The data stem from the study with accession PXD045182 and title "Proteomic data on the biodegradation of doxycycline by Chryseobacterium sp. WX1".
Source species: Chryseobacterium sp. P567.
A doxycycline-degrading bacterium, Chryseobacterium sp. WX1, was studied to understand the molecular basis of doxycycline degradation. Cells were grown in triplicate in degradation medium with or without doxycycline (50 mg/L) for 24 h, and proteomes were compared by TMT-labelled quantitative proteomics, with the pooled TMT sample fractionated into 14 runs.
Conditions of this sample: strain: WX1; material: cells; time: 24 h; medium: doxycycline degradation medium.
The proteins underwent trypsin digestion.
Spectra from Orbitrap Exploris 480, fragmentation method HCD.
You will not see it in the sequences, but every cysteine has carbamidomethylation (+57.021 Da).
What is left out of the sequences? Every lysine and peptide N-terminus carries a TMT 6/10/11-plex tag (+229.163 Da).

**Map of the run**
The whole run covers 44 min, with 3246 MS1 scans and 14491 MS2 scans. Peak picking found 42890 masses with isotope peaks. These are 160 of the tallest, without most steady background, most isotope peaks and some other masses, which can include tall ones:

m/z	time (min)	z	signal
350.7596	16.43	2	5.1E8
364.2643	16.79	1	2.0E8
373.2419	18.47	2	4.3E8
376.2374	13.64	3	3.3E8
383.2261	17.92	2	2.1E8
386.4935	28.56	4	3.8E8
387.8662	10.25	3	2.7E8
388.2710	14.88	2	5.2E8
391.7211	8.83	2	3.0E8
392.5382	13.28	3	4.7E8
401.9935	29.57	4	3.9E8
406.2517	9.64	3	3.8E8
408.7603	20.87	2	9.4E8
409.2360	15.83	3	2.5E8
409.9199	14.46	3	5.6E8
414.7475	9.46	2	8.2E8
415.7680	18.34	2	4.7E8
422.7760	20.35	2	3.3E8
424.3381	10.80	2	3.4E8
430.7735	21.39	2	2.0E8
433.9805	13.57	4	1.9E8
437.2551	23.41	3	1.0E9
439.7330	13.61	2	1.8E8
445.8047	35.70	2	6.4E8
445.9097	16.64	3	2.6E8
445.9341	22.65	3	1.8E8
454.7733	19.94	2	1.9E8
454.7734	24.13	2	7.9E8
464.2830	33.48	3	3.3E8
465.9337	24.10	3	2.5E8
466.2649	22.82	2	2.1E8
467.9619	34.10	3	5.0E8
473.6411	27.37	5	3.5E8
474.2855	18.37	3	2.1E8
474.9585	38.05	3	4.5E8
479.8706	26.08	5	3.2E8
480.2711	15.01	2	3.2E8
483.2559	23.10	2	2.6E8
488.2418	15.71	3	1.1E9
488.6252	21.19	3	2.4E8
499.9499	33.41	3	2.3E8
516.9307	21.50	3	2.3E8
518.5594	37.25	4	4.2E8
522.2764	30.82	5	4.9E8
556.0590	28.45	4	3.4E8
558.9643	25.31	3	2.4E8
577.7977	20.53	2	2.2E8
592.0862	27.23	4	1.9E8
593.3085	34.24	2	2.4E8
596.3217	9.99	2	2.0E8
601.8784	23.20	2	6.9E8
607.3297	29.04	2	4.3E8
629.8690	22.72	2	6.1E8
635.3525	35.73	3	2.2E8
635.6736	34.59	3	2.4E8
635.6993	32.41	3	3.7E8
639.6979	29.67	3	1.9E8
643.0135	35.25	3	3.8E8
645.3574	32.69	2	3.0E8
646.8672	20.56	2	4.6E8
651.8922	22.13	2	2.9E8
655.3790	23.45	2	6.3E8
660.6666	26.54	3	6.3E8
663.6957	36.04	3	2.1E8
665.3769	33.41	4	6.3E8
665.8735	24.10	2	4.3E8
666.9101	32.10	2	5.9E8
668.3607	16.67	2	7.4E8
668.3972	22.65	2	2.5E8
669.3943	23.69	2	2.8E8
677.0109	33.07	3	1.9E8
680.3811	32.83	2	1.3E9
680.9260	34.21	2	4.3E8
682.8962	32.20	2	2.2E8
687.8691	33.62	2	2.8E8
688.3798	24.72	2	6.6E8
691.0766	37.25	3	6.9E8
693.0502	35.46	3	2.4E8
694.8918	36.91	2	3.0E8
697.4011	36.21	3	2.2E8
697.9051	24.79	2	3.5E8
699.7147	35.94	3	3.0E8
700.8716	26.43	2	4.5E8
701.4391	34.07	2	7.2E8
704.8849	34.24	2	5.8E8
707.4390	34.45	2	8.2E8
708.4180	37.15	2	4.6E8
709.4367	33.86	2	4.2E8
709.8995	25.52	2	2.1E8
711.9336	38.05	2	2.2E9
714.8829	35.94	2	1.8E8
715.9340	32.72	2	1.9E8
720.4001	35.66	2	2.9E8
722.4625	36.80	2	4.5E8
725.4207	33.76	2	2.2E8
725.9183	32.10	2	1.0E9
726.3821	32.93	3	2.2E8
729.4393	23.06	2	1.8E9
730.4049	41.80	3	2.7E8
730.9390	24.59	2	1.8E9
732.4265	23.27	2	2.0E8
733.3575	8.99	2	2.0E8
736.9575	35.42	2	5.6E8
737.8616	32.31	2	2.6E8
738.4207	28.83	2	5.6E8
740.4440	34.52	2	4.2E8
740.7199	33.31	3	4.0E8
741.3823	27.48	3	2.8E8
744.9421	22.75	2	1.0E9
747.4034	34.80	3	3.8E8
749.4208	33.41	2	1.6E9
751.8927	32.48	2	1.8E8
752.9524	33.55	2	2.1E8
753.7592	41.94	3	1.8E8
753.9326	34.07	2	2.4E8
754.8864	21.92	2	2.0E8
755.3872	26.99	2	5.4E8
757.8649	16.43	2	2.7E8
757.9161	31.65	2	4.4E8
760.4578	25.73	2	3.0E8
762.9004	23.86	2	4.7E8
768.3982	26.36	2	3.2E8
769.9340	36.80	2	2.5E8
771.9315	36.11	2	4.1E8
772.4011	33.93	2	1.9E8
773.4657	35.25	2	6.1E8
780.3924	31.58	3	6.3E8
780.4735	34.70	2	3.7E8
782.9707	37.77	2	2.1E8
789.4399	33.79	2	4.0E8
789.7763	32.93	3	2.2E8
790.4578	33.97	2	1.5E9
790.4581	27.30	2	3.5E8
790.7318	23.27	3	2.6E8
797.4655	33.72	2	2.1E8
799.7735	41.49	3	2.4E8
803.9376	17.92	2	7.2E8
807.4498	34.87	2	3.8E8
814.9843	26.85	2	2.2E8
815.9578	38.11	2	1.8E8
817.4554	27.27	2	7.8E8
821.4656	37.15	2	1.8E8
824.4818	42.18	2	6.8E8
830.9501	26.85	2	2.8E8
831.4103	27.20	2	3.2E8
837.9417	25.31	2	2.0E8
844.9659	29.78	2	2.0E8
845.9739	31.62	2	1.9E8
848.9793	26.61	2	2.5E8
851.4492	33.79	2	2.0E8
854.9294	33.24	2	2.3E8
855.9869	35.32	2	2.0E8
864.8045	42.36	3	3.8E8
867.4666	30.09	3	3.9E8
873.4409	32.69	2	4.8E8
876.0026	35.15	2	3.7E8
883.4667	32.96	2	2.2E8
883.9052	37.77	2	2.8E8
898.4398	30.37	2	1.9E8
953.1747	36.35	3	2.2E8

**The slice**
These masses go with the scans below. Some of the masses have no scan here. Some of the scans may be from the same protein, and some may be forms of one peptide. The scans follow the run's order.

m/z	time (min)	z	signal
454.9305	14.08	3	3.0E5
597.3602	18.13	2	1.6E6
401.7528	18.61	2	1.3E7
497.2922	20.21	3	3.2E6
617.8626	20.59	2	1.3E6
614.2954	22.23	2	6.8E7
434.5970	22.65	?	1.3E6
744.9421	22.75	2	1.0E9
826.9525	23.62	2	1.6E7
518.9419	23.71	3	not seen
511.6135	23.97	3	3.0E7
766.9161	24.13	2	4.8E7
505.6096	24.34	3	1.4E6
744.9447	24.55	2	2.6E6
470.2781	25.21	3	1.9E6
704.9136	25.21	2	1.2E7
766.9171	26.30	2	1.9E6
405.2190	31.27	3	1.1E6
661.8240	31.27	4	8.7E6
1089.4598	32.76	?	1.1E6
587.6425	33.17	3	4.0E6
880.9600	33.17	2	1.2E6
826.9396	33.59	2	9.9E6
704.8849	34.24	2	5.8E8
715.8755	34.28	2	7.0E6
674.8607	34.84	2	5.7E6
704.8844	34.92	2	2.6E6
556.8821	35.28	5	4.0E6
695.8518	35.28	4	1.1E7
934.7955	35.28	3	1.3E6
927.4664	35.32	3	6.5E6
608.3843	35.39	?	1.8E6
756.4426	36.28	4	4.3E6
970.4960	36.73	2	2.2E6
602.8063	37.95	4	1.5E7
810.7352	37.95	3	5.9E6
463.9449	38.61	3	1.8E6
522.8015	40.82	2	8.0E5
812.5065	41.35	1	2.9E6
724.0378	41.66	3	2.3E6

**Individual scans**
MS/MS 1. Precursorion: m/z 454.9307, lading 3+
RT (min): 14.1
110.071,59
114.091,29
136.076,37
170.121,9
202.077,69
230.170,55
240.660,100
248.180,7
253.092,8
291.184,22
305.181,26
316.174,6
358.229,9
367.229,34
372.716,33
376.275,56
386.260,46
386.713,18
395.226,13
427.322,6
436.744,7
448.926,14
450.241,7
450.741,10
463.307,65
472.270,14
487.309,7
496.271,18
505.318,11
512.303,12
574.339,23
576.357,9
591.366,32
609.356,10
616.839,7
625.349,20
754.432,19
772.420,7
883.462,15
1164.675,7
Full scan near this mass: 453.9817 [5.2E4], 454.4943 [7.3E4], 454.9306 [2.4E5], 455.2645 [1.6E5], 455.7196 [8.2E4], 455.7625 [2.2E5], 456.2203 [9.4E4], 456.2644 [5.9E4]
Peptide candidates: {"LHEYQSK": "95%"}
Assigned peaks: y1 +K 376.275, y2 +S 463.307, y3 +Q 591.366, y4 +Y 754.432, b2++ +LH 240.660, b3 +E 609.356, b3++ 305.181, b4 +Y 772.420, b4++ 386.713, b5++ +Q 450.741, y3-NH3 574.339, p-H2O+++ 448.926, imm. H 110.071, imm. Y 136.076, tag ion 230.170

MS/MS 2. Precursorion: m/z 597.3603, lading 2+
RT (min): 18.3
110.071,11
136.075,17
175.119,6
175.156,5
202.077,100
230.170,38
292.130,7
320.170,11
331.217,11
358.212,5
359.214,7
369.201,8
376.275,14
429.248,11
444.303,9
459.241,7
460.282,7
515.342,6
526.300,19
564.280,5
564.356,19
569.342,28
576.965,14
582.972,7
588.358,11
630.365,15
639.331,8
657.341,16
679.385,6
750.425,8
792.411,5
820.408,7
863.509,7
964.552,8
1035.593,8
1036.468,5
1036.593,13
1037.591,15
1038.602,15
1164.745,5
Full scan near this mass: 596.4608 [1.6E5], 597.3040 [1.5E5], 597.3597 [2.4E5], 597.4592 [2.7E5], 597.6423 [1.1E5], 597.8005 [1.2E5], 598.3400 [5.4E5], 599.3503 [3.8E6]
Peptide candidates: {"TLADSTK": "95%"}
Assigned peaks: y1 +K 376.275, y3 +ST 564.356, y4 +D 679.385, y5 +A 750.425, y6 +L 863.509, b1 +T 331.217, b2 +L 444.303, b3 +A 515.342, b4 +D 630.365, p-H2O++ 588.358, tag ion 230.170

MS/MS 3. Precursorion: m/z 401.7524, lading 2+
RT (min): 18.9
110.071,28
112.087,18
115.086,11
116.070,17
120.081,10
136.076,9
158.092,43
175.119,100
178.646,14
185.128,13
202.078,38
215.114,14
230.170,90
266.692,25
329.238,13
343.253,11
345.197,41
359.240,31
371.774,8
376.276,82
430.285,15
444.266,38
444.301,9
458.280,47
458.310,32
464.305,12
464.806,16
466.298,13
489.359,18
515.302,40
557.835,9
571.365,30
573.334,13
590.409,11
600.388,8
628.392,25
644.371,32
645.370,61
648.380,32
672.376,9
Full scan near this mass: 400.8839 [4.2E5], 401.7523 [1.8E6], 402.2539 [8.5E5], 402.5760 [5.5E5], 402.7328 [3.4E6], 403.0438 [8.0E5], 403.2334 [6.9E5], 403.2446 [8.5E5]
Peptide candidates: unidentified

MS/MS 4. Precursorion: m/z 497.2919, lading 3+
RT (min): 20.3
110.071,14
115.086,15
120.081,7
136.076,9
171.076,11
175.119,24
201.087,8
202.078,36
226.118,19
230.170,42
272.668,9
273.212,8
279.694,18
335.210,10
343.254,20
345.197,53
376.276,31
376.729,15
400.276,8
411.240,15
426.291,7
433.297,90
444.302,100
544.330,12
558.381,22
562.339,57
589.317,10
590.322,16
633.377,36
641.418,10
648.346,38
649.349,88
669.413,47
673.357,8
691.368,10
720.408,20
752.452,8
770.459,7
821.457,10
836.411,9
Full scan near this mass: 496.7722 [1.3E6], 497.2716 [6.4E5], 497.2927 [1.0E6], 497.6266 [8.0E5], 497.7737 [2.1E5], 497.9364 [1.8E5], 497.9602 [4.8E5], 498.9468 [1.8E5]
Peptide candidates: {"ITPQTSAEGK": "99%"}
Assigned peaks: y1 +K 376.276, y2 +G 433.297, y3 +E 562.339, y4 +A 633.377, y5 +S 720.408, y6 +T 821.457, b1 +I 343.254, b2 +T 444.302, b4 +PQ 669.413, b5 +T 770.459, y3-H2O 544.330, y3-H2O++ 272.668, b2-H2O 426.291, b5-H2O 752.452, a4 641.418, AE internal 201.087, PQ internal 226.118, tag ion 230.170

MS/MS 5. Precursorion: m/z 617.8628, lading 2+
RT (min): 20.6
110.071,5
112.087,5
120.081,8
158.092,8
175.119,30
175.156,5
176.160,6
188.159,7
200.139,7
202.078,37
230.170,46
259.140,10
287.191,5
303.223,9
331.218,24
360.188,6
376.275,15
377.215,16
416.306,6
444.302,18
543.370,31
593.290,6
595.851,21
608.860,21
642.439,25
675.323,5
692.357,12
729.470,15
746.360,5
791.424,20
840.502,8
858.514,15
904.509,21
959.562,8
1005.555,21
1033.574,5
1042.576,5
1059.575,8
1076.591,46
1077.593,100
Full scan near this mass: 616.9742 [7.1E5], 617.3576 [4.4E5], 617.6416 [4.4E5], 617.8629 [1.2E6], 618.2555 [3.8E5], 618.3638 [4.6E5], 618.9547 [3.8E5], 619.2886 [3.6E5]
Peptide candidates: {"TIVVSETTR": "99%"}
Assigned peaks: y1 +R 175.119, y3 +TT 377.215, y5 +SE 593.290, y6 +V 692.357, y7 +V 791.424, y8 +I 904.509, b1 +T 331.218, b2 +I 444.302, b3 +V 543.370, b4 +V 642.439, b5 +S 729.470, b6 +E 858.514, b7 +T 959.562, y1-NH3 158.092, y2-NH3 259.140, y3-NH3 360.188, b6-H2O 840.502, a1 303.223, a2 416.306, p-H2O++ 608.860, imm. R-NH3 112.087, tag ion 230.170

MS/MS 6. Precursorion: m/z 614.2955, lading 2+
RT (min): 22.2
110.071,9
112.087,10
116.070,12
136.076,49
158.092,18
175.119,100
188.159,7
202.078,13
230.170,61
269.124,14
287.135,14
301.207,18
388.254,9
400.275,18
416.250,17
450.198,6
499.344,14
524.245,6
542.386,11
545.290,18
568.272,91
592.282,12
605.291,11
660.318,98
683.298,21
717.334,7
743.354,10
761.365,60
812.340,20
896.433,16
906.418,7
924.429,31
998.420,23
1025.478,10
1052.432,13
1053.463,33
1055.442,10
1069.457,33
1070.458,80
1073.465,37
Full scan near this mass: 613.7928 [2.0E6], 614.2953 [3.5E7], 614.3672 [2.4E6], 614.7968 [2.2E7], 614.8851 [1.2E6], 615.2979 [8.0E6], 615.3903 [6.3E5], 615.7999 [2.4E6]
Peptide candidates: {"WEDTYER": "99%"}
Assigned peaks: y1 +R 175.119, y4 +TYE 568.272, y5 +D 683.298, y6 +E 812.340, b1 +W 416.250, b2 +E 545.290, b3 +D 660.318, b4 +T 761.365, b5 +Y 924.429, b6 +E 1053.463, y1-NH3 158.092, y2-NH3 287.135, y3-NH3 450.198, b4-H2O 743.354, b5-H2O 906.418, a1 388.254, a5 896.433, a6 1025.478, p-H2O++ 605.291, imm. R-NH3 112.087, imm. Y 136.076, tag ion 230.170

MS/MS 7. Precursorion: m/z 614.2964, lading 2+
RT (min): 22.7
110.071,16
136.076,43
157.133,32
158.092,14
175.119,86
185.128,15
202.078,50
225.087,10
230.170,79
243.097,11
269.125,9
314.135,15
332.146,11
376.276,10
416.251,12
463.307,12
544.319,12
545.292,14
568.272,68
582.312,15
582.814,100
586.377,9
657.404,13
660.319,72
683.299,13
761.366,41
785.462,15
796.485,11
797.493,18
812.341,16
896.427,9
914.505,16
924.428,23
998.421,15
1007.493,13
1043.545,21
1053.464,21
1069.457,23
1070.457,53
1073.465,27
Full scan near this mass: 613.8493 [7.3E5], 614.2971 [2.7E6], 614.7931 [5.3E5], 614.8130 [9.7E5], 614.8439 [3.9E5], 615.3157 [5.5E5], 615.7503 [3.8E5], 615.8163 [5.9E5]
The same precursor as scan 6. Recurring here: scan 6's b3, b4, b5, b6, y1, y4, y5 and y6.
Peptide candidates: {"WEDTYER": "99%"}
Assigned peaks: y1 +R 175.119, y4 +TYE 568.272, y5 +D 683.299, y6 +E 812.341, b1 +W 416.251, b2 +E 545.292, b3 +D 660.319, b4 +T 761.366, b5 +Y 924.428, b6 +E 1053.464, y1-NH3 158.092, imm. Y 136.076, tag ion 230.170

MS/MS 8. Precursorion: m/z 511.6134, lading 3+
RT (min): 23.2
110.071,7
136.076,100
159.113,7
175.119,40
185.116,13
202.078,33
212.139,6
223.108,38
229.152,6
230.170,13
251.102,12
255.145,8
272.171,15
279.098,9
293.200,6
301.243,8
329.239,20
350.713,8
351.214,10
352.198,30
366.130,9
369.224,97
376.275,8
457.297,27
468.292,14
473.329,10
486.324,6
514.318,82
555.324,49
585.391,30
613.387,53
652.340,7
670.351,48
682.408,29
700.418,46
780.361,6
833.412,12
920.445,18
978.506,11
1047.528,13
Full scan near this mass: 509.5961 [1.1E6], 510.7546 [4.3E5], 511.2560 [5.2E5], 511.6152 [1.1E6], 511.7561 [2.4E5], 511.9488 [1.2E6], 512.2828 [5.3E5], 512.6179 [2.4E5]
Peptide candidates: {"VQGVSYDSVPPR": "99%"}
Assigned peaks: y1 +R 175.119, y2 +P 272.171, y3 +P 369.224, y3++ 185.116, y4 +V 468.292, y5 +S 555.324, y6 +D 670.351, y7 +Y 833.412, y8 +S 920.445, b1 +V 329.239, b2 +Q 457.297, b3 +G 514.318, b4 +V 613.387, b5 +S 700.418, b7 +YD 978.506, y2-NH3 255.145, y3-H2O 351.214, y3-NH3 352.198, y6-H2O 652.340, b5-H2O 682.408, b8-H2O 1047.528, a1 301.243, a3 486.324, a4 585.391, SY-CO internal 223.108, SY internal 251.102, YD internal 279.098, SYD internal 366.130, imm. Y 136.076, tag ion 230.170

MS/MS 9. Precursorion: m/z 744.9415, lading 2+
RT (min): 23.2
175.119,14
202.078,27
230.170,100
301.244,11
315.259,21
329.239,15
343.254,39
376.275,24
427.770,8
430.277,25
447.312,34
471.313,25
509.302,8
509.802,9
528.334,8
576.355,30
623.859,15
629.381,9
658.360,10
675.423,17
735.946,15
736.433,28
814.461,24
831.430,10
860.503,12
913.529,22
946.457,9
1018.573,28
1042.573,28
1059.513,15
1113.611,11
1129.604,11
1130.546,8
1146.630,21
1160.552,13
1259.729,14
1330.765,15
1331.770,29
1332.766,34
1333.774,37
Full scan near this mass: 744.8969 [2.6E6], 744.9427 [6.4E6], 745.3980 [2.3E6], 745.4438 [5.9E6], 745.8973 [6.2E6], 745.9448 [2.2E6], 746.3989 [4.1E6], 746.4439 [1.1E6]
Peptide candidates: {"LQGTNAVEAK": "99%"}
Assigned peaks: y1 +K 376.275, y2 +A 447.312, y3 +E 576.355, y4 +V 675.423, y6 +NA 860.503, y8 +GT 1018.573, y9 +Q 1146.630, b1 +L 343.254, b2 +Q 471.313, b3 +G 528.334, b4 +T 629.381, b6 +NA 814.461, b7 +V 913.529, b8 +E 1042.573, b9 +A 1113.611, y9-NH3 1129.604, a1 315.259, p-NH3++ 736.433, tag ion 230.170

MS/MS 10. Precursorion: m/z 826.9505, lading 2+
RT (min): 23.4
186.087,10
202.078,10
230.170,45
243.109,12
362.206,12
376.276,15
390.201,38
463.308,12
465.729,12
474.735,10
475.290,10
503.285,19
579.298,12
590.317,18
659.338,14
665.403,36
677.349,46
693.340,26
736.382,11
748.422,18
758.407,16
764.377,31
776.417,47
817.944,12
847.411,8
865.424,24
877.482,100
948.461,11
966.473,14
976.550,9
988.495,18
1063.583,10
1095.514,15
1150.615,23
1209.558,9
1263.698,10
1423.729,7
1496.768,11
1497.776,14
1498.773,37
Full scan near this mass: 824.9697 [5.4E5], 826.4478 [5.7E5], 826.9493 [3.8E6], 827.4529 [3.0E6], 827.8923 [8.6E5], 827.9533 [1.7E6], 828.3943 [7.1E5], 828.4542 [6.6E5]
Peptide candidates: {"CISSVPDTTSK": "99%"}
Assigned peaks: y1 +K 376.276, y2 +S 463.308, y4 +TT 665.403, y6 +PD 877.482, y7 +V 976.550, y8 +S 1063.583, y9 +S 1150.615, y10 +I 1263.698, b1 +C 390.201, b2 +I 503.285, b3 +S 590.317, b4 +S 677.349, b5 +V 776.417, b7 +PD 988.495, b4-H2O 659.338, b5-H2O 758.407, a1 362.206, a2 475.290, a5 748.422, p-H2O++ 817.944, tag ion 230.170

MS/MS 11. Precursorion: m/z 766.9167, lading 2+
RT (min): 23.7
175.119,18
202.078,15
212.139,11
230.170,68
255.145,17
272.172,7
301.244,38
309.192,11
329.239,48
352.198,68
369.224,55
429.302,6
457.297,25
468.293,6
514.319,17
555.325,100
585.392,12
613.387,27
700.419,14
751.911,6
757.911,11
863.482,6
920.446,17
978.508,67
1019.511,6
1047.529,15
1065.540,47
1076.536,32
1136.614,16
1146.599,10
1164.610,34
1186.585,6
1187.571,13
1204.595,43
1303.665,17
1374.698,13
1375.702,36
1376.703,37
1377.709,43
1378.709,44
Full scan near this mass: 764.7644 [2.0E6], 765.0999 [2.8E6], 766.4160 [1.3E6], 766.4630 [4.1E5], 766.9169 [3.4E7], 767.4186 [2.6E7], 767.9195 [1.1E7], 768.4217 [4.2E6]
Same neutral mass as scan 8, in a different charge state. Shared peaks include that scan's b5, b7, y1, y2, y3, y4, y5 and y8.
Peptide candidates: {"VQGVSYDSVPPR": "99%"}
Assigned peaks: y1 +R 175.119, y2 +P 272.172, y3 +P 369.224, y4 +V 468.293, y5 +S 555.325, y8 +SYD 920.446, y9 +V 1019.511, y10 +G 1076.536, y11 +Q 1204.595, b1 +V 329.239, b2 +Q 457.297, b3 +G 514.319, b4 +V 613.387, b5 +S 700.419, b6 +Y 863.482, b7 +D 978.508, b8 +S 1065.540, b9 +V 1164.610, y2-NH3 255.145, y3-NH3 352.198, y11-H2O 1186.585, y11-NH3 1187.571, b8-H2O 1047.529, b9-H2O 1146.599, a1 301.244, a2 429.302, a4 585.392, a9 1136.614, p-H2O++ 757.911, tag ion 230.170

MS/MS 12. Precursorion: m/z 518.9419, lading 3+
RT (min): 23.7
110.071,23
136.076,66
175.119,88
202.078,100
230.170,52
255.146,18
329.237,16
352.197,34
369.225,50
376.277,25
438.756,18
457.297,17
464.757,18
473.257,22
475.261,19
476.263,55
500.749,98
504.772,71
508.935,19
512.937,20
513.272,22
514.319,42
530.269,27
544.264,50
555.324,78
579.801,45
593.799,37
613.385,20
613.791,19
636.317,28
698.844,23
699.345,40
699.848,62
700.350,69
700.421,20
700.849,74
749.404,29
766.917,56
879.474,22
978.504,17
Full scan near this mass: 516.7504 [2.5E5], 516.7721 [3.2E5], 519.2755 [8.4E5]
Compared with scan 11, this peptide measures about 21.99 Da heavier. Recurring here: scan 11's b1, b2, b3, b4, b5, y1, y3 and y5.
Peptide candidates: {"VQGVSYDSVPPR with a sodium ion in place of a proton (+21.982 Da); the site is not settled": "90%"}
Assigned peaks: y1 +R 175.119, y3 +PP 369.225, y5 +SV 555.324, y11++ 613.791, b1 +V 329.237, b2 +Q 457.297, b3 +G 514.319, b4 +V 613.385, b5 +S 700.421, y2-NH3 255.146, y3-NH3 352.197, p-H2O+++ 512.937, imm. Y 136.076, tag ion 230.170, p-H2O+++ 13C 513.272

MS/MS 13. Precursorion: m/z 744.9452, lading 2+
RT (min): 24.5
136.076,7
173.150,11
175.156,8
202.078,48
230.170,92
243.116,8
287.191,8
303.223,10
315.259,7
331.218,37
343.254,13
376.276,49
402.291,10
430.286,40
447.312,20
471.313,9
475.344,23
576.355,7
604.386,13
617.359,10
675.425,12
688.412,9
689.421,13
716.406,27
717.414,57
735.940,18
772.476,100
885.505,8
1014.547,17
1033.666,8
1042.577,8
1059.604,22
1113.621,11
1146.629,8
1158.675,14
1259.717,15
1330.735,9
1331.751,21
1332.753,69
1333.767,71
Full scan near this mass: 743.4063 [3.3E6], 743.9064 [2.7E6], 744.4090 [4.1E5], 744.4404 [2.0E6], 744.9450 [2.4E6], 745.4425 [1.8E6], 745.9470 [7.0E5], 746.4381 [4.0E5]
The same precursor as scan 9. The peaks in common include that scan's b2, b8, b9, y1, y2, y3, y4 and y9.
Peptide candidates: {"LQGTNAVEAK": "99%"}
Assigned peaks: y1 +K 376.276, y2 +A 447.312, y3 +E 576.355, y4 +V 675.425, y9 1146.629, b1 +L 343.254, b2 +Q 471.313, b8 1042.577, b9 +A 1113.621, y2-NH3 430.286, a1 315.259, p-H2O++ 735.940, tag ion 230.170

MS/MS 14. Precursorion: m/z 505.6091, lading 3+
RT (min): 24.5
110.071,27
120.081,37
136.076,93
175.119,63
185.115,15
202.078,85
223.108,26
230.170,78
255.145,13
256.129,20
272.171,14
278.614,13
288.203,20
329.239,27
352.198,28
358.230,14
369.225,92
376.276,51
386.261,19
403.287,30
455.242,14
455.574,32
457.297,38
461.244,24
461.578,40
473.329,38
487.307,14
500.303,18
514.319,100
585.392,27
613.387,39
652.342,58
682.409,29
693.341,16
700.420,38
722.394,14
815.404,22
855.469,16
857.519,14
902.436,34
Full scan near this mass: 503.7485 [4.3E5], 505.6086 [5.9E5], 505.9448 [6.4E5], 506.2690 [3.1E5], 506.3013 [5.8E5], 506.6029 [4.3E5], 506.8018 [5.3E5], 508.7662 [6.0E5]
Compared with scan 8, this peptide measures about 18.01 Da lighter. Recurring here: scan 8's b2, b3, b4, b5, y1, y2, y3 and y3++. Shifted by that mass: scan 8's y6 to 652.342, y7 to 815.404, y8 to 902.436.
Peptide candidates: {"VQGVSYDS(-h2o)VPPR": "55%", "VQGVSYD(-h2o)SVPPR": "35%"}
The peaks do not settle the modification site.
Assigned peaks, taking the likeliest candidate: y1 +R 175.119, y2 +P 272.171, y3 +P 369.225, y3++ 185.115, y6 +DS(-h2o)V 652.342, y7 +Y 815.404, y8 +S 902.436, b1 +V 329.239, b2 +Q 457.297, b3 +G 514.319, b4 +V 613.387, b5 +S 700.420, y2-NH3 255.145, y3-NH3 352.198, b5-H2O 682.409, a4 585.392, imm. Y 136.076, tag ion 230.170

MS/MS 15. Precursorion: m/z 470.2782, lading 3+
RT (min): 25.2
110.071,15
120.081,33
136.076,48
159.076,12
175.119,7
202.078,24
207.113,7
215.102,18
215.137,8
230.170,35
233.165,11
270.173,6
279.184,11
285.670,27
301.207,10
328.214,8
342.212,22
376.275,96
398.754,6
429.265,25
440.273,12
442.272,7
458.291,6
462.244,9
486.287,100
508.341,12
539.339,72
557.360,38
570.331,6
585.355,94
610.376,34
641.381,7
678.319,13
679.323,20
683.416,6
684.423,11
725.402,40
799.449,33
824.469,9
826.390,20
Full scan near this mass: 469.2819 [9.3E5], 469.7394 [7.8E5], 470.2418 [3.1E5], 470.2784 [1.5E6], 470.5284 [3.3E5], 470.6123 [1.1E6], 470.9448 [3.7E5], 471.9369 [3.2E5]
Peptide candidates: {"AQGVVDAYK": "99%"}
Assigned peaks: y1 +K 376.275, y2 +Y 539.339, y2++ 270.173, y3 +A 610.376, y4 +D 725.402, y5 +V 824.469, b1 +A 301.207, b2 +Q 429.265, b3 +G 486.287, b4 +V 585.355, b5 +V 684.423, b6 +D 799.449, a3 458.291, a4 557.360, VD internal 215.102, imm. Y 136.076, tag ion 230.170

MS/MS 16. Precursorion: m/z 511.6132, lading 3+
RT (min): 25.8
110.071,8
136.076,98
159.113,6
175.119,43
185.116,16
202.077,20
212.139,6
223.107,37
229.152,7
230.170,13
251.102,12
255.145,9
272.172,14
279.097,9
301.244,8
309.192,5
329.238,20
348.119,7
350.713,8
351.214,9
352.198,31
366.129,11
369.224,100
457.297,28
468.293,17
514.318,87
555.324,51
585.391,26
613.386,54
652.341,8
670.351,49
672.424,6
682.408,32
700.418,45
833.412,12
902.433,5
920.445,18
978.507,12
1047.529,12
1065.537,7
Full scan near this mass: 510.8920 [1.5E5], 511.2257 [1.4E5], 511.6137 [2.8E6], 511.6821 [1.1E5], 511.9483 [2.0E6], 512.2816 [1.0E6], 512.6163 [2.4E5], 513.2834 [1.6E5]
Same precursor as scan 8, but 3 min later. Recurring here: scan 8's y2, y3, y3++, y4, y5, y6, y7 and y8.
Peptide candidates: {"VQGVSYDSVPPR": "99%"}
Assigned peaks: y1 +R 175.119, y2 +P 272.172, y3 +P 369.224, y3++ 185.116, y4 +V 468.293, y5 +S 555.324, y6 +D 670.351, y7 +Y 833.412, y8 +S 920.445, b1 +V 329.238, b2 +Q 457.297, b3 +G 514.318, b4 +V 613.386, b5 +S 700.418, b7 +YD 978.507, b8 +S 1065.537, y2-NH3 255.145, y3-H2O 351.214, y3-NH3 352.198, y6-H2O 652.341, y8-H2O 902.433, b5-H2O 682.408, b8-H2O 1047.529, a1 301.244, a4 585.391, a5 672.424, SY-CO internal 223.107, SY internal 251.102, YD internal 279.097, SYD-H2O internal 348.119, SYD internal 366.129, imm. Y 136.076, tag ion 230.170

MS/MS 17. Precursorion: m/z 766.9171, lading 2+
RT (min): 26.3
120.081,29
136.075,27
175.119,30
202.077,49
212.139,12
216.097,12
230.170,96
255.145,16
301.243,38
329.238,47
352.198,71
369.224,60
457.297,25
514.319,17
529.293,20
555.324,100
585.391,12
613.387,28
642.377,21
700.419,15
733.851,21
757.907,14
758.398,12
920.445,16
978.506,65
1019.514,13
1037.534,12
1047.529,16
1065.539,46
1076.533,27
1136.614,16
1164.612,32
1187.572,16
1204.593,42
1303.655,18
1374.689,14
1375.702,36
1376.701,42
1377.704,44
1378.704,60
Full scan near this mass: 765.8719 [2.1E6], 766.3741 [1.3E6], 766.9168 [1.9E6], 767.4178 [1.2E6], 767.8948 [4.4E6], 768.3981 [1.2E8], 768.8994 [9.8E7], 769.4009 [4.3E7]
Same precursor as scan 11, but 3 min later. The peaks in common include scan 11's b9, y1, y3, y5, y8, y9, y10 and y11.
Peptide candidates: {"VQGVSYDSVPPR": "99%"}
Assigned peaks: y1 +R 175.119, y3 +PP 369.224, y5 +SV 555.324, y8 +SYD 920.445, y9 +V 1019.514, y10 +G 1076.533, y11 +Q 1204.593, b1 +V 329.238, b2 +Q 457.297, b3 +G 514.319, b4 +V 613.387, b5 +S 700.419, b7 +YD 978.506, b8 +S 1065.539, b9 +V 1164.612, y2-NH3 255.145, y3-NH3 352.198, y11-NH3 1187.572, b8-H2O 1047.529, a1 301.243, a4 585.391, a9 1136.614, p-H2O++ 757.907, p-NH3++ 758.398, imm. Y 136.075, tag ion 230.170

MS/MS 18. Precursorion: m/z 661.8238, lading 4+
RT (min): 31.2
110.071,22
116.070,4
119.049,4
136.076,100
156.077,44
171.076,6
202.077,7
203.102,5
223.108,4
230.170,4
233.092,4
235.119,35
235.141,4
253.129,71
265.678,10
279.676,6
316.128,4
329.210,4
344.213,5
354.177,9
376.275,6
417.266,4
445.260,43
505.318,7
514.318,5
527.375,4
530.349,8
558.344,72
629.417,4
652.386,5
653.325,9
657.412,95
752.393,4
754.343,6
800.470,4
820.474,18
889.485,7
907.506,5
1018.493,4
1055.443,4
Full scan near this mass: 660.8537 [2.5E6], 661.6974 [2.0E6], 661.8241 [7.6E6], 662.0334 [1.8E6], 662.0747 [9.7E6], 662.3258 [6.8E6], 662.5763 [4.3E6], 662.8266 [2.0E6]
Peptide candidates: {"NTIVYSTEGGM(ox)DIEHVAEVTPH": "99%"}
Assigned peaks: y1 +H 156.077, y2 +P 253.129, y3 +T 354.177, y6 +AEV 653.325, y7 +V 752.393, y9 +EH 1018.493, y14++ 754.343, b1 +N 344.213, b2 +T 445.260, b3 +I 558.344, b4 +V 657.412, b5 +Y 820.474, b6 +S 907.506, y2-H2O 235.119, a2 417.266, a3 530.349, a4 629.417, imm. H 110.071, imm. Y 136.076, tag ion 230.170

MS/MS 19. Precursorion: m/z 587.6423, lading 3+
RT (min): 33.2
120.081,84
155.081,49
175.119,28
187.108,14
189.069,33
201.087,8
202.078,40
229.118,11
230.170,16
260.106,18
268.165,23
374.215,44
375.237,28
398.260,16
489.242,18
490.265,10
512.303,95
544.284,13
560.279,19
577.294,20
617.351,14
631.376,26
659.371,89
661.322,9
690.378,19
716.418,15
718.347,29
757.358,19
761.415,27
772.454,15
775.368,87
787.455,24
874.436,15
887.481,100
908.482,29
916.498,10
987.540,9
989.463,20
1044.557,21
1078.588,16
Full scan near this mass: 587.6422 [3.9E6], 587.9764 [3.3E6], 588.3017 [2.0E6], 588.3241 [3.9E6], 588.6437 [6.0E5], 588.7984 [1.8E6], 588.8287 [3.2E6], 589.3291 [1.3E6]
Peptide candidates: {"PANFLDVGGTADAQR": "99%"}
Assigned peaks: y1 +R 175.119, y3 +AQ 374.215, y4 +D 489.242, y5 +A 560.279, y6 +T 661.322, y7 +G 718.347, y8 +G 775.368, y9 +V 874.436, y10 +D 989.463, b2 +PA 398.260, b3 +N 512.303, b4 +F 659.371, b5 +L 772.454, b6 +D 887.481, y8-H2O 757.358, a4 631.376, LD internal 229.118, imm. F 120.081, tag ion 230.170

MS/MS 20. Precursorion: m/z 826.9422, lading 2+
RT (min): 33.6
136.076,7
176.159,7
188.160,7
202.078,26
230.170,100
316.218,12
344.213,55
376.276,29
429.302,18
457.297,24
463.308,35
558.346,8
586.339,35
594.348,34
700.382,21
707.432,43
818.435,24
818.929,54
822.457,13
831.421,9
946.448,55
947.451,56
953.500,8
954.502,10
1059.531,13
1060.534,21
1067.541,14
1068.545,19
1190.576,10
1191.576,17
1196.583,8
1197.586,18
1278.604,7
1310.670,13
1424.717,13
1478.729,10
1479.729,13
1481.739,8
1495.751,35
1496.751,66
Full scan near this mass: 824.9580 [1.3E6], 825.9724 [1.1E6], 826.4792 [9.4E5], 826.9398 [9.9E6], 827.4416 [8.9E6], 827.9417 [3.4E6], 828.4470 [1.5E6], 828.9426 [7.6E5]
Peptide candidates: {"NLENMDIMSK": "99%"}
Assigned peaks: y1 +K 376.276, y2 +S 463.308, y3 +M 594.348, y4 +I 707.432, y5 +D 822.457, y6 +M 953.500, y7 +N 1067.541, y8 +E 1196.583, b1 +N 344.213, b2 +L 457.297, b3 +E 586.339, b4 +N 700.382, b5 +M 831.421, b6 +D 946.448, b7 +I 1059.531, b8 +M 1190.576, a1 316.218, a2 429.302, a3 558.346, p-NH3++ 818.435, tag ion 230.170, b6 13C 947.451

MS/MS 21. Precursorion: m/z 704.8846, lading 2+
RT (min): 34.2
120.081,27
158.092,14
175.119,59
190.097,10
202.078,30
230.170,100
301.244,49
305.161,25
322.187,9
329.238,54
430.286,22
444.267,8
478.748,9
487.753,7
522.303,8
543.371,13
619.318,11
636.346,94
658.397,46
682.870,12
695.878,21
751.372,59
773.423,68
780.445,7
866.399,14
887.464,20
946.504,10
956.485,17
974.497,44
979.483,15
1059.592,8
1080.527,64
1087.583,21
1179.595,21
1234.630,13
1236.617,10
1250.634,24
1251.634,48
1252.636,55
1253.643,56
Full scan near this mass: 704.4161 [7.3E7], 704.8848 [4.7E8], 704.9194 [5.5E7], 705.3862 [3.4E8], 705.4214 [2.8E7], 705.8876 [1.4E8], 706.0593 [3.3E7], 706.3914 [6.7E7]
Peptide candidates: {"VTLDDNSLFR": "99%"}
Assigned peaks: y1 +R 175.119, y2 +F 322.187, y4 +SL 522.303, y5 +N 636.346, y6 +D 751.372, y7 +D 866.399, y8 +L 979.483, y9 +T 1080.527, b1 +V 329.238, b2 +T 430.286, b3 +L 543.371, b4 +D 658.397, b5 +D 773.423, b6 +N 887.464, b7 +S 974.497, b8 +L 1087.583, y1-NH3 158.092, y2-NH3 305.161, y5-NH3 619.318, b7-H2O 956.485, a1 301.244, a7 946.504, a8 1059.592, p-H2O++ 695.878, imm. F 120.081, tag ion 230.170

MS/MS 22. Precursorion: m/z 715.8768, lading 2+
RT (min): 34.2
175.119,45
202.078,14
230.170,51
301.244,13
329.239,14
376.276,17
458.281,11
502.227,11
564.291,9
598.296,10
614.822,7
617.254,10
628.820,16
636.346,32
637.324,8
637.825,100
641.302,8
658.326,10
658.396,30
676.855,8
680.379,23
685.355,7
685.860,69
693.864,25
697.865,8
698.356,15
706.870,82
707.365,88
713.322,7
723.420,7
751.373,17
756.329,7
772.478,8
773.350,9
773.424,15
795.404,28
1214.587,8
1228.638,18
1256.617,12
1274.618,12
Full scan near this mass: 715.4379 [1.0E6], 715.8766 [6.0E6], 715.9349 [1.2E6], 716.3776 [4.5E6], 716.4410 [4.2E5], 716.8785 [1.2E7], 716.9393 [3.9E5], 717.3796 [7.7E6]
Peptide candidates: {"VTLDDNSLFR with a sodium ion in place of a proton (+21.982 Da) (unlocalised)": "40%"}
Assigned peaks: y1 +R 175.119, y5 636.346, y6 +D 751.373, b1 +V 329.239, b4 +TLD(na) 680.379, b5 +D 795.404, a1 301.244, p-H2O++ 706.870, p-NH3++ 707.365, tag ion 230.170

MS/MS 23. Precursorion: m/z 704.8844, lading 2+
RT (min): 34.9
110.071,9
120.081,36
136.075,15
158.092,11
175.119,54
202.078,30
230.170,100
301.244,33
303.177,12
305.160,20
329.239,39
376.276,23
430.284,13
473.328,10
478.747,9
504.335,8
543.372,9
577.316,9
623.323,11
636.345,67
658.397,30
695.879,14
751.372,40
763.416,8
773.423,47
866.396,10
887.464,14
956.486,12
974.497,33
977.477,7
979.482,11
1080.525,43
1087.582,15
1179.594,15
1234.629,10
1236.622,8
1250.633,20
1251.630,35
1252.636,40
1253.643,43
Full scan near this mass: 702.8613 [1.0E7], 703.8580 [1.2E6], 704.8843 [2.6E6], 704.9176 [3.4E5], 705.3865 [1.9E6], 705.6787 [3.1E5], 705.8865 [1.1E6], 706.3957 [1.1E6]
The same precursor as scan 21. The peaks in common include scan 21's b7, b8, y1, y5, y6, y7, y8 and y9.
Peptide candidates: {"VTLDDNSLFR": "99%"}
Assigned peaks: y1 +R 175.119, y5 636.345, y6 +D 751.372, y7 +D 866.396, y8 +L 979.482, y9 +T 1080.525, b1 +V 329.239, b2 +T 430.284, b3 +L 543.372, b4 +D 658.397, b5 +D 773.423, b6 +N 887.464, b7 +S 974.497, b8 +L 1087.582, y1-NH3 158.092, y2-NH3 305.160, b7-H2O 956.486, a1 301.244, p-H2O++ 695.879, imm. F 120.081, tag ion 230.170

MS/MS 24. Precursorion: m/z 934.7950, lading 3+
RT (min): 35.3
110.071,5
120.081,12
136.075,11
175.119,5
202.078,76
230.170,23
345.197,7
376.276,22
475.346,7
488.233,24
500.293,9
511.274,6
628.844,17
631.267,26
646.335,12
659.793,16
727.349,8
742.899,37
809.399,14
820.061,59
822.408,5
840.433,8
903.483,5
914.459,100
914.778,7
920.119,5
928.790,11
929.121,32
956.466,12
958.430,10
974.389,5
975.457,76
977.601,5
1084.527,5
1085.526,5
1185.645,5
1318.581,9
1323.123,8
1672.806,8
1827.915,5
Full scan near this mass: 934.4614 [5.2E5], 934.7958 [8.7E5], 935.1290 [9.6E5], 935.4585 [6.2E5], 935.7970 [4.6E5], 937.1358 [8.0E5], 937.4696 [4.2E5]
Peptide candidates: {"DTREEDPMDVEAGEAGLNFVK with a sodium ion in place of a proton (+21.982 Da); the site is not settled": "40%"}
Assigned peaks: y1 +K 376.276, y2 +V 475.346, y7 977.601, y9 +GE(na) 1185.645, y10++ +A 628.844, y12++ +VE 742.899, y15 +PMD 1827.915, y15++ 914.459, y20+++ 820.061, b1 +D 345.197, b6 975.457, b6++ 488.233, b9 +PMD 1318.581, b9++ 659.793, b6-NH3 958.430, p-H2O+++ 928.790, p-NH3+++ 929.121, imm. F 120.081, tag ion 230.170

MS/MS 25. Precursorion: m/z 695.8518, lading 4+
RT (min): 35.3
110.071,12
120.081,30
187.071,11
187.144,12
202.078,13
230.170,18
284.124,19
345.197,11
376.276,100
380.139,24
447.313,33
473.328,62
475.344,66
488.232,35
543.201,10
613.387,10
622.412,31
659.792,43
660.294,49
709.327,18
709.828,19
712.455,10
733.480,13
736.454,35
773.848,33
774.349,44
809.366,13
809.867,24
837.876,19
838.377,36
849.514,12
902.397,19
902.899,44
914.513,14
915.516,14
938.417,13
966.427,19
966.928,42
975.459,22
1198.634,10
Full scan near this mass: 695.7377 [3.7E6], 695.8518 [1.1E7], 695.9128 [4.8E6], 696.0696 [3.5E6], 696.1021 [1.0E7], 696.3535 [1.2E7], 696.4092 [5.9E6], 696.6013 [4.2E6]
Peptide candidates: {"DTREEDPMDVEAGEAGLNFVK": "99%"}
Assigned peaks: y1 +K 376.276, y2 +V 475.344, y3 +F 622.412, y4 +N 736.454, b1 +D 345.197, b6 975.459, b6++ 488.232, b9++ +PMD 659.792, b10++ +V 709.327, b11++ +E 773.848, b12++ +A 809.366, b13++ +G 837.876, b14++ +E 902.397, b16++ +AG 966.427, GE internal 187.071, imm. F 120.081, tag ion 230.170, b9++ 13C 660.294, b10++ 13C 709.828, b11++ 13C 774.349, b12++ 13C 809.867, b13++ 13C 838.377, b16++ 13C 966.928

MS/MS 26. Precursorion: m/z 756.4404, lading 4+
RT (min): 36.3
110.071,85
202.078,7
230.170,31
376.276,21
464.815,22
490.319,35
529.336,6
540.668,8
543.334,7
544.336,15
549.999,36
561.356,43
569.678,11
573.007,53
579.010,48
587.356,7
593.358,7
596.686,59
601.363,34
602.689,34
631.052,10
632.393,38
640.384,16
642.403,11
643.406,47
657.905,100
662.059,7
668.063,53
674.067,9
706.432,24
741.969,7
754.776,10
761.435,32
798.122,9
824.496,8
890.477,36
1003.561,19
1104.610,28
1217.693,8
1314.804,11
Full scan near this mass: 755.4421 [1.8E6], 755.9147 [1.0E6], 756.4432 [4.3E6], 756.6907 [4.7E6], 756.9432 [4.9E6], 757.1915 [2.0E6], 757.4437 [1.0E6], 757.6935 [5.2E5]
Peptide candidates: {"KLIDESGLPVHSAITLEEAANK": "99%"}
Assigned peaks: y1 +K 376.276, y2 +N 490.319, y3 +A 561.356, y4 +A 632.393, y5 +E 761.435, y6 +E 890.477, y7 +L 1003.561, y8 +T 1104.610, y9 +I 1217.693, b4++ 464.815, b5++ +E 529.336, b7++ +SG 601.363, b8 +L 1314.804, b8++ 657.905, b9++ +P 706.432, b11++ +VH 824.496, b11+++ 549.999, b12+++ +S 579.010, b13+++ +A 602.689, b14+++ +I 640.384, b15+++ +T 674.067, b17+++ +LE 754.776, imm. H 110.071, tag ion 230.170

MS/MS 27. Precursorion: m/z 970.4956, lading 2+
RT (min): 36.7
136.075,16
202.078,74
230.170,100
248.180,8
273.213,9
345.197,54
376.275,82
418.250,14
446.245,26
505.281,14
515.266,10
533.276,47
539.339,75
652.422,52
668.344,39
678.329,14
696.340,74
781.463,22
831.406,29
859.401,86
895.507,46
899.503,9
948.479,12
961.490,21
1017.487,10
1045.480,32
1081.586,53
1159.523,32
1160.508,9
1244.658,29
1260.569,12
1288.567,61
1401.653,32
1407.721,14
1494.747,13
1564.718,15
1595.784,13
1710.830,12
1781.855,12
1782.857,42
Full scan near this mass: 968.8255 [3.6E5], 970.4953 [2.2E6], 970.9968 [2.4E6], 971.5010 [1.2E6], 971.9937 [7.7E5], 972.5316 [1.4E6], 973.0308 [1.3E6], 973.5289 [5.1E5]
Peptide candidates: {"DTSYYWNELYK": "99%"}
Assigned peaks: y1 +K 376.275, y2 +Y 539.339, y3 +L 652.422, y4 +E 781.463, y5 +N 895.507, y6 +W 1081.586, y7 +Y 1244.658, y8 +Y 1407.721, y9 +S 1494.747, y10 +T 1595.784, b1 +D 345.197, b2 +T 446.245, b3 +S 533.276, b4 +Y 696.340, b5 +Y 859.401, b6 +W 1045.480, b7 +N 1159.523, b8 +E 1288.567, b9 +L 1401.653, b10 +Y 1564.718, b3-H2O 515.266, b4-H2O 678.329, a2 418.250, a3 505.281, a4 668.344, a5 831.406, a6 1017.487, a8 1260.569, p-H2O++ 961.490, imm. Y 136.075, tag ion 230.170

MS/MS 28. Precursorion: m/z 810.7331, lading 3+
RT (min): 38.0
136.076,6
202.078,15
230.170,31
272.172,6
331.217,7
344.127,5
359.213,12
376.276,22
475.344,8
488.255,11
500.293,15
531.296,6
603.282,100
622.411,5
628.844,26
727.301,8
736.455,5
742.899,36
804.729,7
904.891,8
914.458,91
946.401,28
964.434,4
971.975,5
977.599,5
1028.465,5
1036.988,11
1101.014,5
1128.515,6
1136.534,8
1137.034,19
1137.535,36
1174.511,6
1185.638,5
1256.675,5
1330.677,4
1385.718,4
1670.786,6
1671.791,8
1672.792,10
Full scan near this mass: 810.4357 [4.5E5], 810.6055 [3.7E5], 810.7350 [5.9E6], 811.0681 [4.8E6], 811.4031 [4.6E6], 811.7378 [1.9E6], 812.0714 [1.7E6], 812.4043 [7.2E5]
Against scan 25, this peptide measures about 350.20 Da lighter. Recurring here: scan 25's y1, y2, y3 and y4.
Peptide candidates: {"EEDPMDVEAGEAGLNFVK plus a sodium ion in place of a proton (+21.982 Da), site not determined": "90%"}
Assigned peaks: y1 +K 376.276, y2 +V 475.344, y3 +F 622.411, y4 +N 736.455, y7 +AGL 977.599, y9 +GE(na) 1185.638, y10 +A 1256.675, y10++ 628.844, y11 +E 1385.718, y12++ +V 742.899, y15++ +PMD 914.458, y16++ +D 971.975, b1 +E 359.213, b2 +E 488.255, b3 +D 603.282, b6 +PMD 946.401, b8 +VE 1174.511, a1 331.217, p-H2O+++ 804.729, DPM internal 344.127, tag ion 230.170

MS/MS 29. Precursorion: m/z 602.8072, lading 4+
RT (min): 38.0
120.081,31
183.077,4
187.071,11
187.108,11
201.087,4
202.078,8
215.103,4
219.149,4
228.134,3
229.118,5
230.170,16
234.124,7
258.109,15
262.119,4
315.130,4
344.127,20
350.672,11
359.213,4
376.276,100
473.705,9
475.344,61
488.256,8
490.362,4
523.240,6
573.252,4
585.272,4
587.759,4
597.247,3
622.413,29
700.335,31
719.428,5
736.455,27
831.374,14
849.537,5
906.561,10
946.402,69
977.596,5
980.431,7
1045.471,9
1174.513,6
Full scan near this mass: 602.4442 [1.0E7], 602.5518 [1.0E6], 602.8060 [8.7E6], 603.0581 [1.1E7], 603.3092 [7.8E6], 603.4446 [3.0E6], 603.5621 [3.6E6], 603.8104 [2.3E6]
Relative to scan 28, the neutral mass is about 21.98 Da lighter. The peaks in common include that scan's b2, b6, b8, y1, y2, y3, y4 and y7.
Peptide candidates: {"EEDPMDVEAGEAGLNFVK": "99%"}
Assigned peaks: y1 +K 376.276, y2 +V 475.344, y3 +F 622.413, y4 +N 736.455, y5 +L 849.537, y6 +G 906.561, y7 +A 977.596, b1 +E 359.213, b2 +E 488.256, b4 +DP 700.335, b5 +M 831.374, b6 +D 946.402, b7 +V 1045.471, b8 +E 1174.513, y4-NH3 719.428, b3-H2O 585.272, EA-H2O internal 183.077, GE internal 187.071, DV-CO internal 187.108, EA internal 201.087, DV internal 215.103, LN internal 228.134, VE internal 229.118, NF-CO internal 234.124, EAG internal 258.109, NF internal 262.119, GEAG internal 315.130, DPM internal 344.127, imm. F 120.081, tag ion 230.170

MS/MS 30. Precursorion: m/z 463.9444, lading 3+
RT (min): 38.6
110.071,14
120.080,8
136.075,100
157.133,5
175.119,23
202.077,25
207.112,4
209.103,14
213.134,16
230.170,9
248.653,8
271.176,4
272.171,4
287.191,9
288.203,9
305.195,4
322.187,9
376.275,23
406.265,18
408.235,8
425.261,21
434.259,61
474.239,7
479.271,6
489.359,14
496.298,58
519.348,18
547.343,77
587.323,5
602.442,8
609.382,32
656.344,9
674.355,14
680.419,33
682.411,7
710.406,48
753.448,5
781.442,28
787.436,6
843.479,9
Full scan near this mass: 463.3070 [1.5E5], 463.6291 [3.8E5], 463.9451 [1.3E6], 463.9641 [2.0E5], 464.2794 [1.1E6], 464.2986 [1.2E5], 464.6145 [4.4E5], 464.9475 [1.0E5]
Peptide candidates: {"GFIYAIAHIR": "99%"}
Assigned peaks: y1 +R 175.119, y2 +I 288.203, y3 +H 425.261, y3++ 213.134, y4 +A 496.298, y4++ 248.653, y5 +I 609.382, y5++ 305.195, y6 +A 680.419, y7 +Y 843.479, b1 +G 287.191, b2 +F 434.259, b3 +I 547.343, b4 +Y 710.406, b5 +A 781.442, y2-NH3 271.176, y3-NH3 408.235, y4-NH3 479.271, a2 406.265, a3 519.348, a4 682.411, a5 753.448, AH internal 209.103, IAH internal 322.187, imm. H 110.071, imm. F 120.080, imm. Y 136.075, tag ion 230.170

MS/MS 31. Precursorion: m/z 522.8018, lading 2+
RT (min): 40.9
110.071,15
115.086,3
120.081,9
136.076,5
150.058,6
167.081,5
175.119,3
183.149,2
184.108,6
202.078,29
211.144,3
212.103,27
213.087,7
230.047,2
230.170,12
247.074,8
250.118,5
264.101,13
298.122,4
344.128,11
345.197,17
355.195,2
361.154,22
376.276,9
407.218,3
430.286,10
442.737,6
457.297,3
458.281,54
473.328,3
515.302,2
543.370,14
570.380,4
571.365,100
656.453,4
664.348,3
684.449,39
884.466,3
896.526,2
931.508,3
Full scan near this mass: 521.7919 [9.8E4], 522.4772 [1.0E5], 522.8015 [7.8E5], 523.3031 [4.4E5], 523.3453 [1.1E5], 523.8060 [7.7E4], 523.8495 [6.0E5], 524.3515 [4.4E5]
Peptide candidates: {"DLIIPNM": "99%"}
Assigned peaks: y1 +M 150.058, y2 +N 264.101, y3 +P 361.154, b1 +D 345.197, b2 +L 458.281, b3 +I 571.365, b4 +I 684.449, y2-NH3 247.074, y3-NH3 344.128, a2 430.286, a3 543.370, a4 656.453, IP-CO internal 183.149, PN-CO internal 184.108, IP internal 211.144, PN internal 212.103, tag ion 230.170

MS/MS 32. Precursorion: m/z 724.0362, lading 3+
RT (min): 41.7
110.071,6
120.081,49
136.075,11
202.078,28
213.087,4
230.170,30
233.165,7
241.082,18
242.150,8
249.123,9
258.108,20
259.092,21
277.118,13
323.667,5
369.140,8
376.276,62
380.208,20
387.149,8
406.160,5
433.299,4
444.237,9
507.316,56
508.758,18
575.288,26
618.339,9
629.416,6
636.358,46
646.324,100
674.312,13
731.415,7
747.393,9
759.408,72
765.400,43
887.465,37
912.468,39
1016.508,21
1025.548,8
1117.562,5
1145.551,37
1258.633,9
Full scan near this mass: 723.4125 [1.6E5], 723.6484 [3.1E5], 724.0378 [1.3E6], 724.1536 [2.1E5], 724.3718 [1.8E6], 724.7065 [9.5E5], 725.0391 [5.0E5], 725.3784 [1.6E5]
Peptide candidates: {"DTEALQEELFEEMK": "99%"}
Assigned peaks: y1 +K 376.276, y2 +M 507.316, y3 +E 636.358, y4 +E 765.400, y5 +F 912.468, y6 +L 1025.548, b3 +DTE 575.288, b4 +A 646.324, b5 +L 759.408, b6 +Q 887.465, b7 +E 1016.508, b8 +E 1145.551, b9 +L 1258.633, y4-H2O 747.393, a5 731.415, a8 1117.562, EE-H2O internal 241.082, LQ internal 242.150, FE-CO internal 249.123, QE internal 258.108, EE internal 259.092, FE internal 277.118, QEE-H2O internal 369.140, QEE internal 387.149, FEE internal 406.160, imm. F 120.081, tag ion 230.170

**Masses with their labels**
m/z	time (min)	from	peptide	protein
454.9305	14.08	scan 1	LHEYQSK	sucC
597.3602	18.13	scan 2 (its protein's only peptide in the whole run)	TLADSTK	NADP-dependent glyceraldehyde-3-phosphate dehydrogenase (A0A411DMF2) (rests on one peptide)
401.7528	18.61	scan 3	not assigned	-
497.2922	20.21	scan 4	ITPQTSAEGK	sucC
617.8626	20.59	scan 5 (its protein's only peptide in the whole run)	TIVVSETTR	rpsQ (rests on one peptide)
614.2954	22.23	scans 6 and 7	WEDTYER	Decarboxylase (A0A0N0IUN8)
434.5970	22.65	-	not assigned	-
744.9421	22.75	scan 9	LQGTNAVEAK	sucC
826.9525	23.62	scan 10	CISSVPDTTSK	Electron transfer flavoprotein subunit beta (A0A1Z3W0R9)
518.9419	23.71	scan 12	VQGVSYDSVPPR, carrying a sodium ion in place of a proton (+21.982 Da) at an undetermined site	a variant or close relative of Electron transfer flavoprotein subunit beta (A0A1Z3W0R9)
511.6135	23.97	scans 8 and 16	VQGVSYDSVPPR	a variant or close relative of Electron transfer flavoprotein subunit beta (A0A1Z3W0R9)
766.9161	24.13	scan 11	VQGVSYDSVPPR	a variant or close relative of Electron transfer flavoprotein subunit beta (A0A1Z3W0R9)
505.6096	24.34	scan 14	VQGVSYDS(-h2o)VPPR (site uncertain)	a variant or close relative of Electron transfer flavoprotein subunit beta (A0A1Z3W0R9)
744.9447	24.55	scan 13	LQGTNAVEAK	sucC
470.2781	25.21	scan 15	AQGVVDAYK	sucC
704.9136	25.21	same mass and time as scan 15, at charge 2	AQGVVDAYK	sucC
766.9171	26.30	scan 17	VQGVSYDSVPPR	a variant or close relative of Electron transfer flavoprotein subunit beta (A0A1Z3W0R9)
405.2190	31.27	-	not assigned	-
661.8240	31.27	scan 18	NTIVYSTEGGM(ox)DIEHVAEVTPH	sucC
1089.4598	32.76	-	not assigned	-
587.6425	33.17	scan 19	PANFLDVGGTADAQR	sucC
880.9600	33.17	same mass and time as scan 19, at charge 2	PANFLDVGGTADAQR	sucC
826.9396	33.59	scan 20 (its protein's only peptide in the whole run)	NLENMDIMSK	Rho-GAP domain-containing protein (A0A411DPR1) (rests on one peptide)
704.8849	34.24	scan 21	VTLDDNSLFR	sucC
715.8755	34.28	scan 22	VTLDDNSLFR and a sodium ion in place of a proton (+21.982 Da), position not fixed by the fragments (only a guess)	sucC, if the peptide is right
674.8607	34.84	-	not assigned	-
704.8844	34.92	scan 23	VTLDDNSLFR	sucC
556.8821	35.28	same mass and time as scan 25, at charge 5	DTREEDPMDVEAGEAGLNFVK	sucC
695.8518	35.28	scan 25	DTREEDPMDVEAGEAGLNFVK	sucC
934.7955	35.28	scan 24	DTREEDPMDVEAGEAGLNFVK and a sodium ion in place of a proton (+21.982 Da), position not fixed by the fragments (only a guess)	sucC, if the peptide is right
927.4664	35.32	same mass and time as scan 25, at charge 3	DTREEDPMDVEAGEAGLNFVK	sucC
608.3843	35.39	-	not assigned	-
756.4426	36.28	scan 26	KLIDESGLPVHSAITLEEAANK	sucC
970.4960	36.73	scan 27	DTSYYWNELYK	Decarboxylase (A0A0N0IUN8)
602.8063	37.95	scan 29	EEDPMDVEAGEAGLNFVK	sucC
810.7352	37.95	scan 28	EEDPMDVEAGEAGLNFVK plus a sodium ion in place of a proton (+21.982 Da), site not determined	sucC
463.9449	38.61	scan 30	GFIYAIAHIR	Proline-specific endopeptidase (A0A411DRD6)
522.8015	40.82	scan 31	DLIIPNM	Electron transfer flavoprotein subunit beta (A0A1Z3W0R9)
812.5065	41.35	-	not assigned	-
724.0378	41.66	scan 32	DTEALQEELFEEMK	Proline-specific endopeptidase (A0A411DRD6)

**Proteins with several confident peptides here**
- Scans 1, 4, 9, 13, 15, 18, 19, 21, 23, 25, 26, 28 and 29: 10 peptides of Succinate--CoA ligase [ADP-forming] subunit beta (sucC, A0A411DKH7, Chryseobacterium indologenes). These scans cover residues 3-9, 86-95, 130-151, 225-234, 243-263, 292-306, 338-346 and 359-390 of its 396 residues. Scans 22 and 24 may belong here too.
- Scans 6, 7 and 27: 2 peptides of Decarboxylase (AOB46_17755, A0A0N0IUN8, Chryseobacterium indologenes). These scans cover residues 231-241 and 362-368 of its 464 residues.
- Scans 8, 10, 11, 12, 14, 16, 17 and 31: 3 peptides of Electron transfer flavoprotein subunit beta (EG352_04245, A0A1Z3W0R9, Chryseobacterium indologenes) or of its close relatives.
- Scans 30 and 32: 2 peptides of Proline-specific endopeptidase (EU348_17750, A0A411DRD6, Chryseobacterium indologenes). These scans cover residues 52-65 and 476-485 of its 680 residues.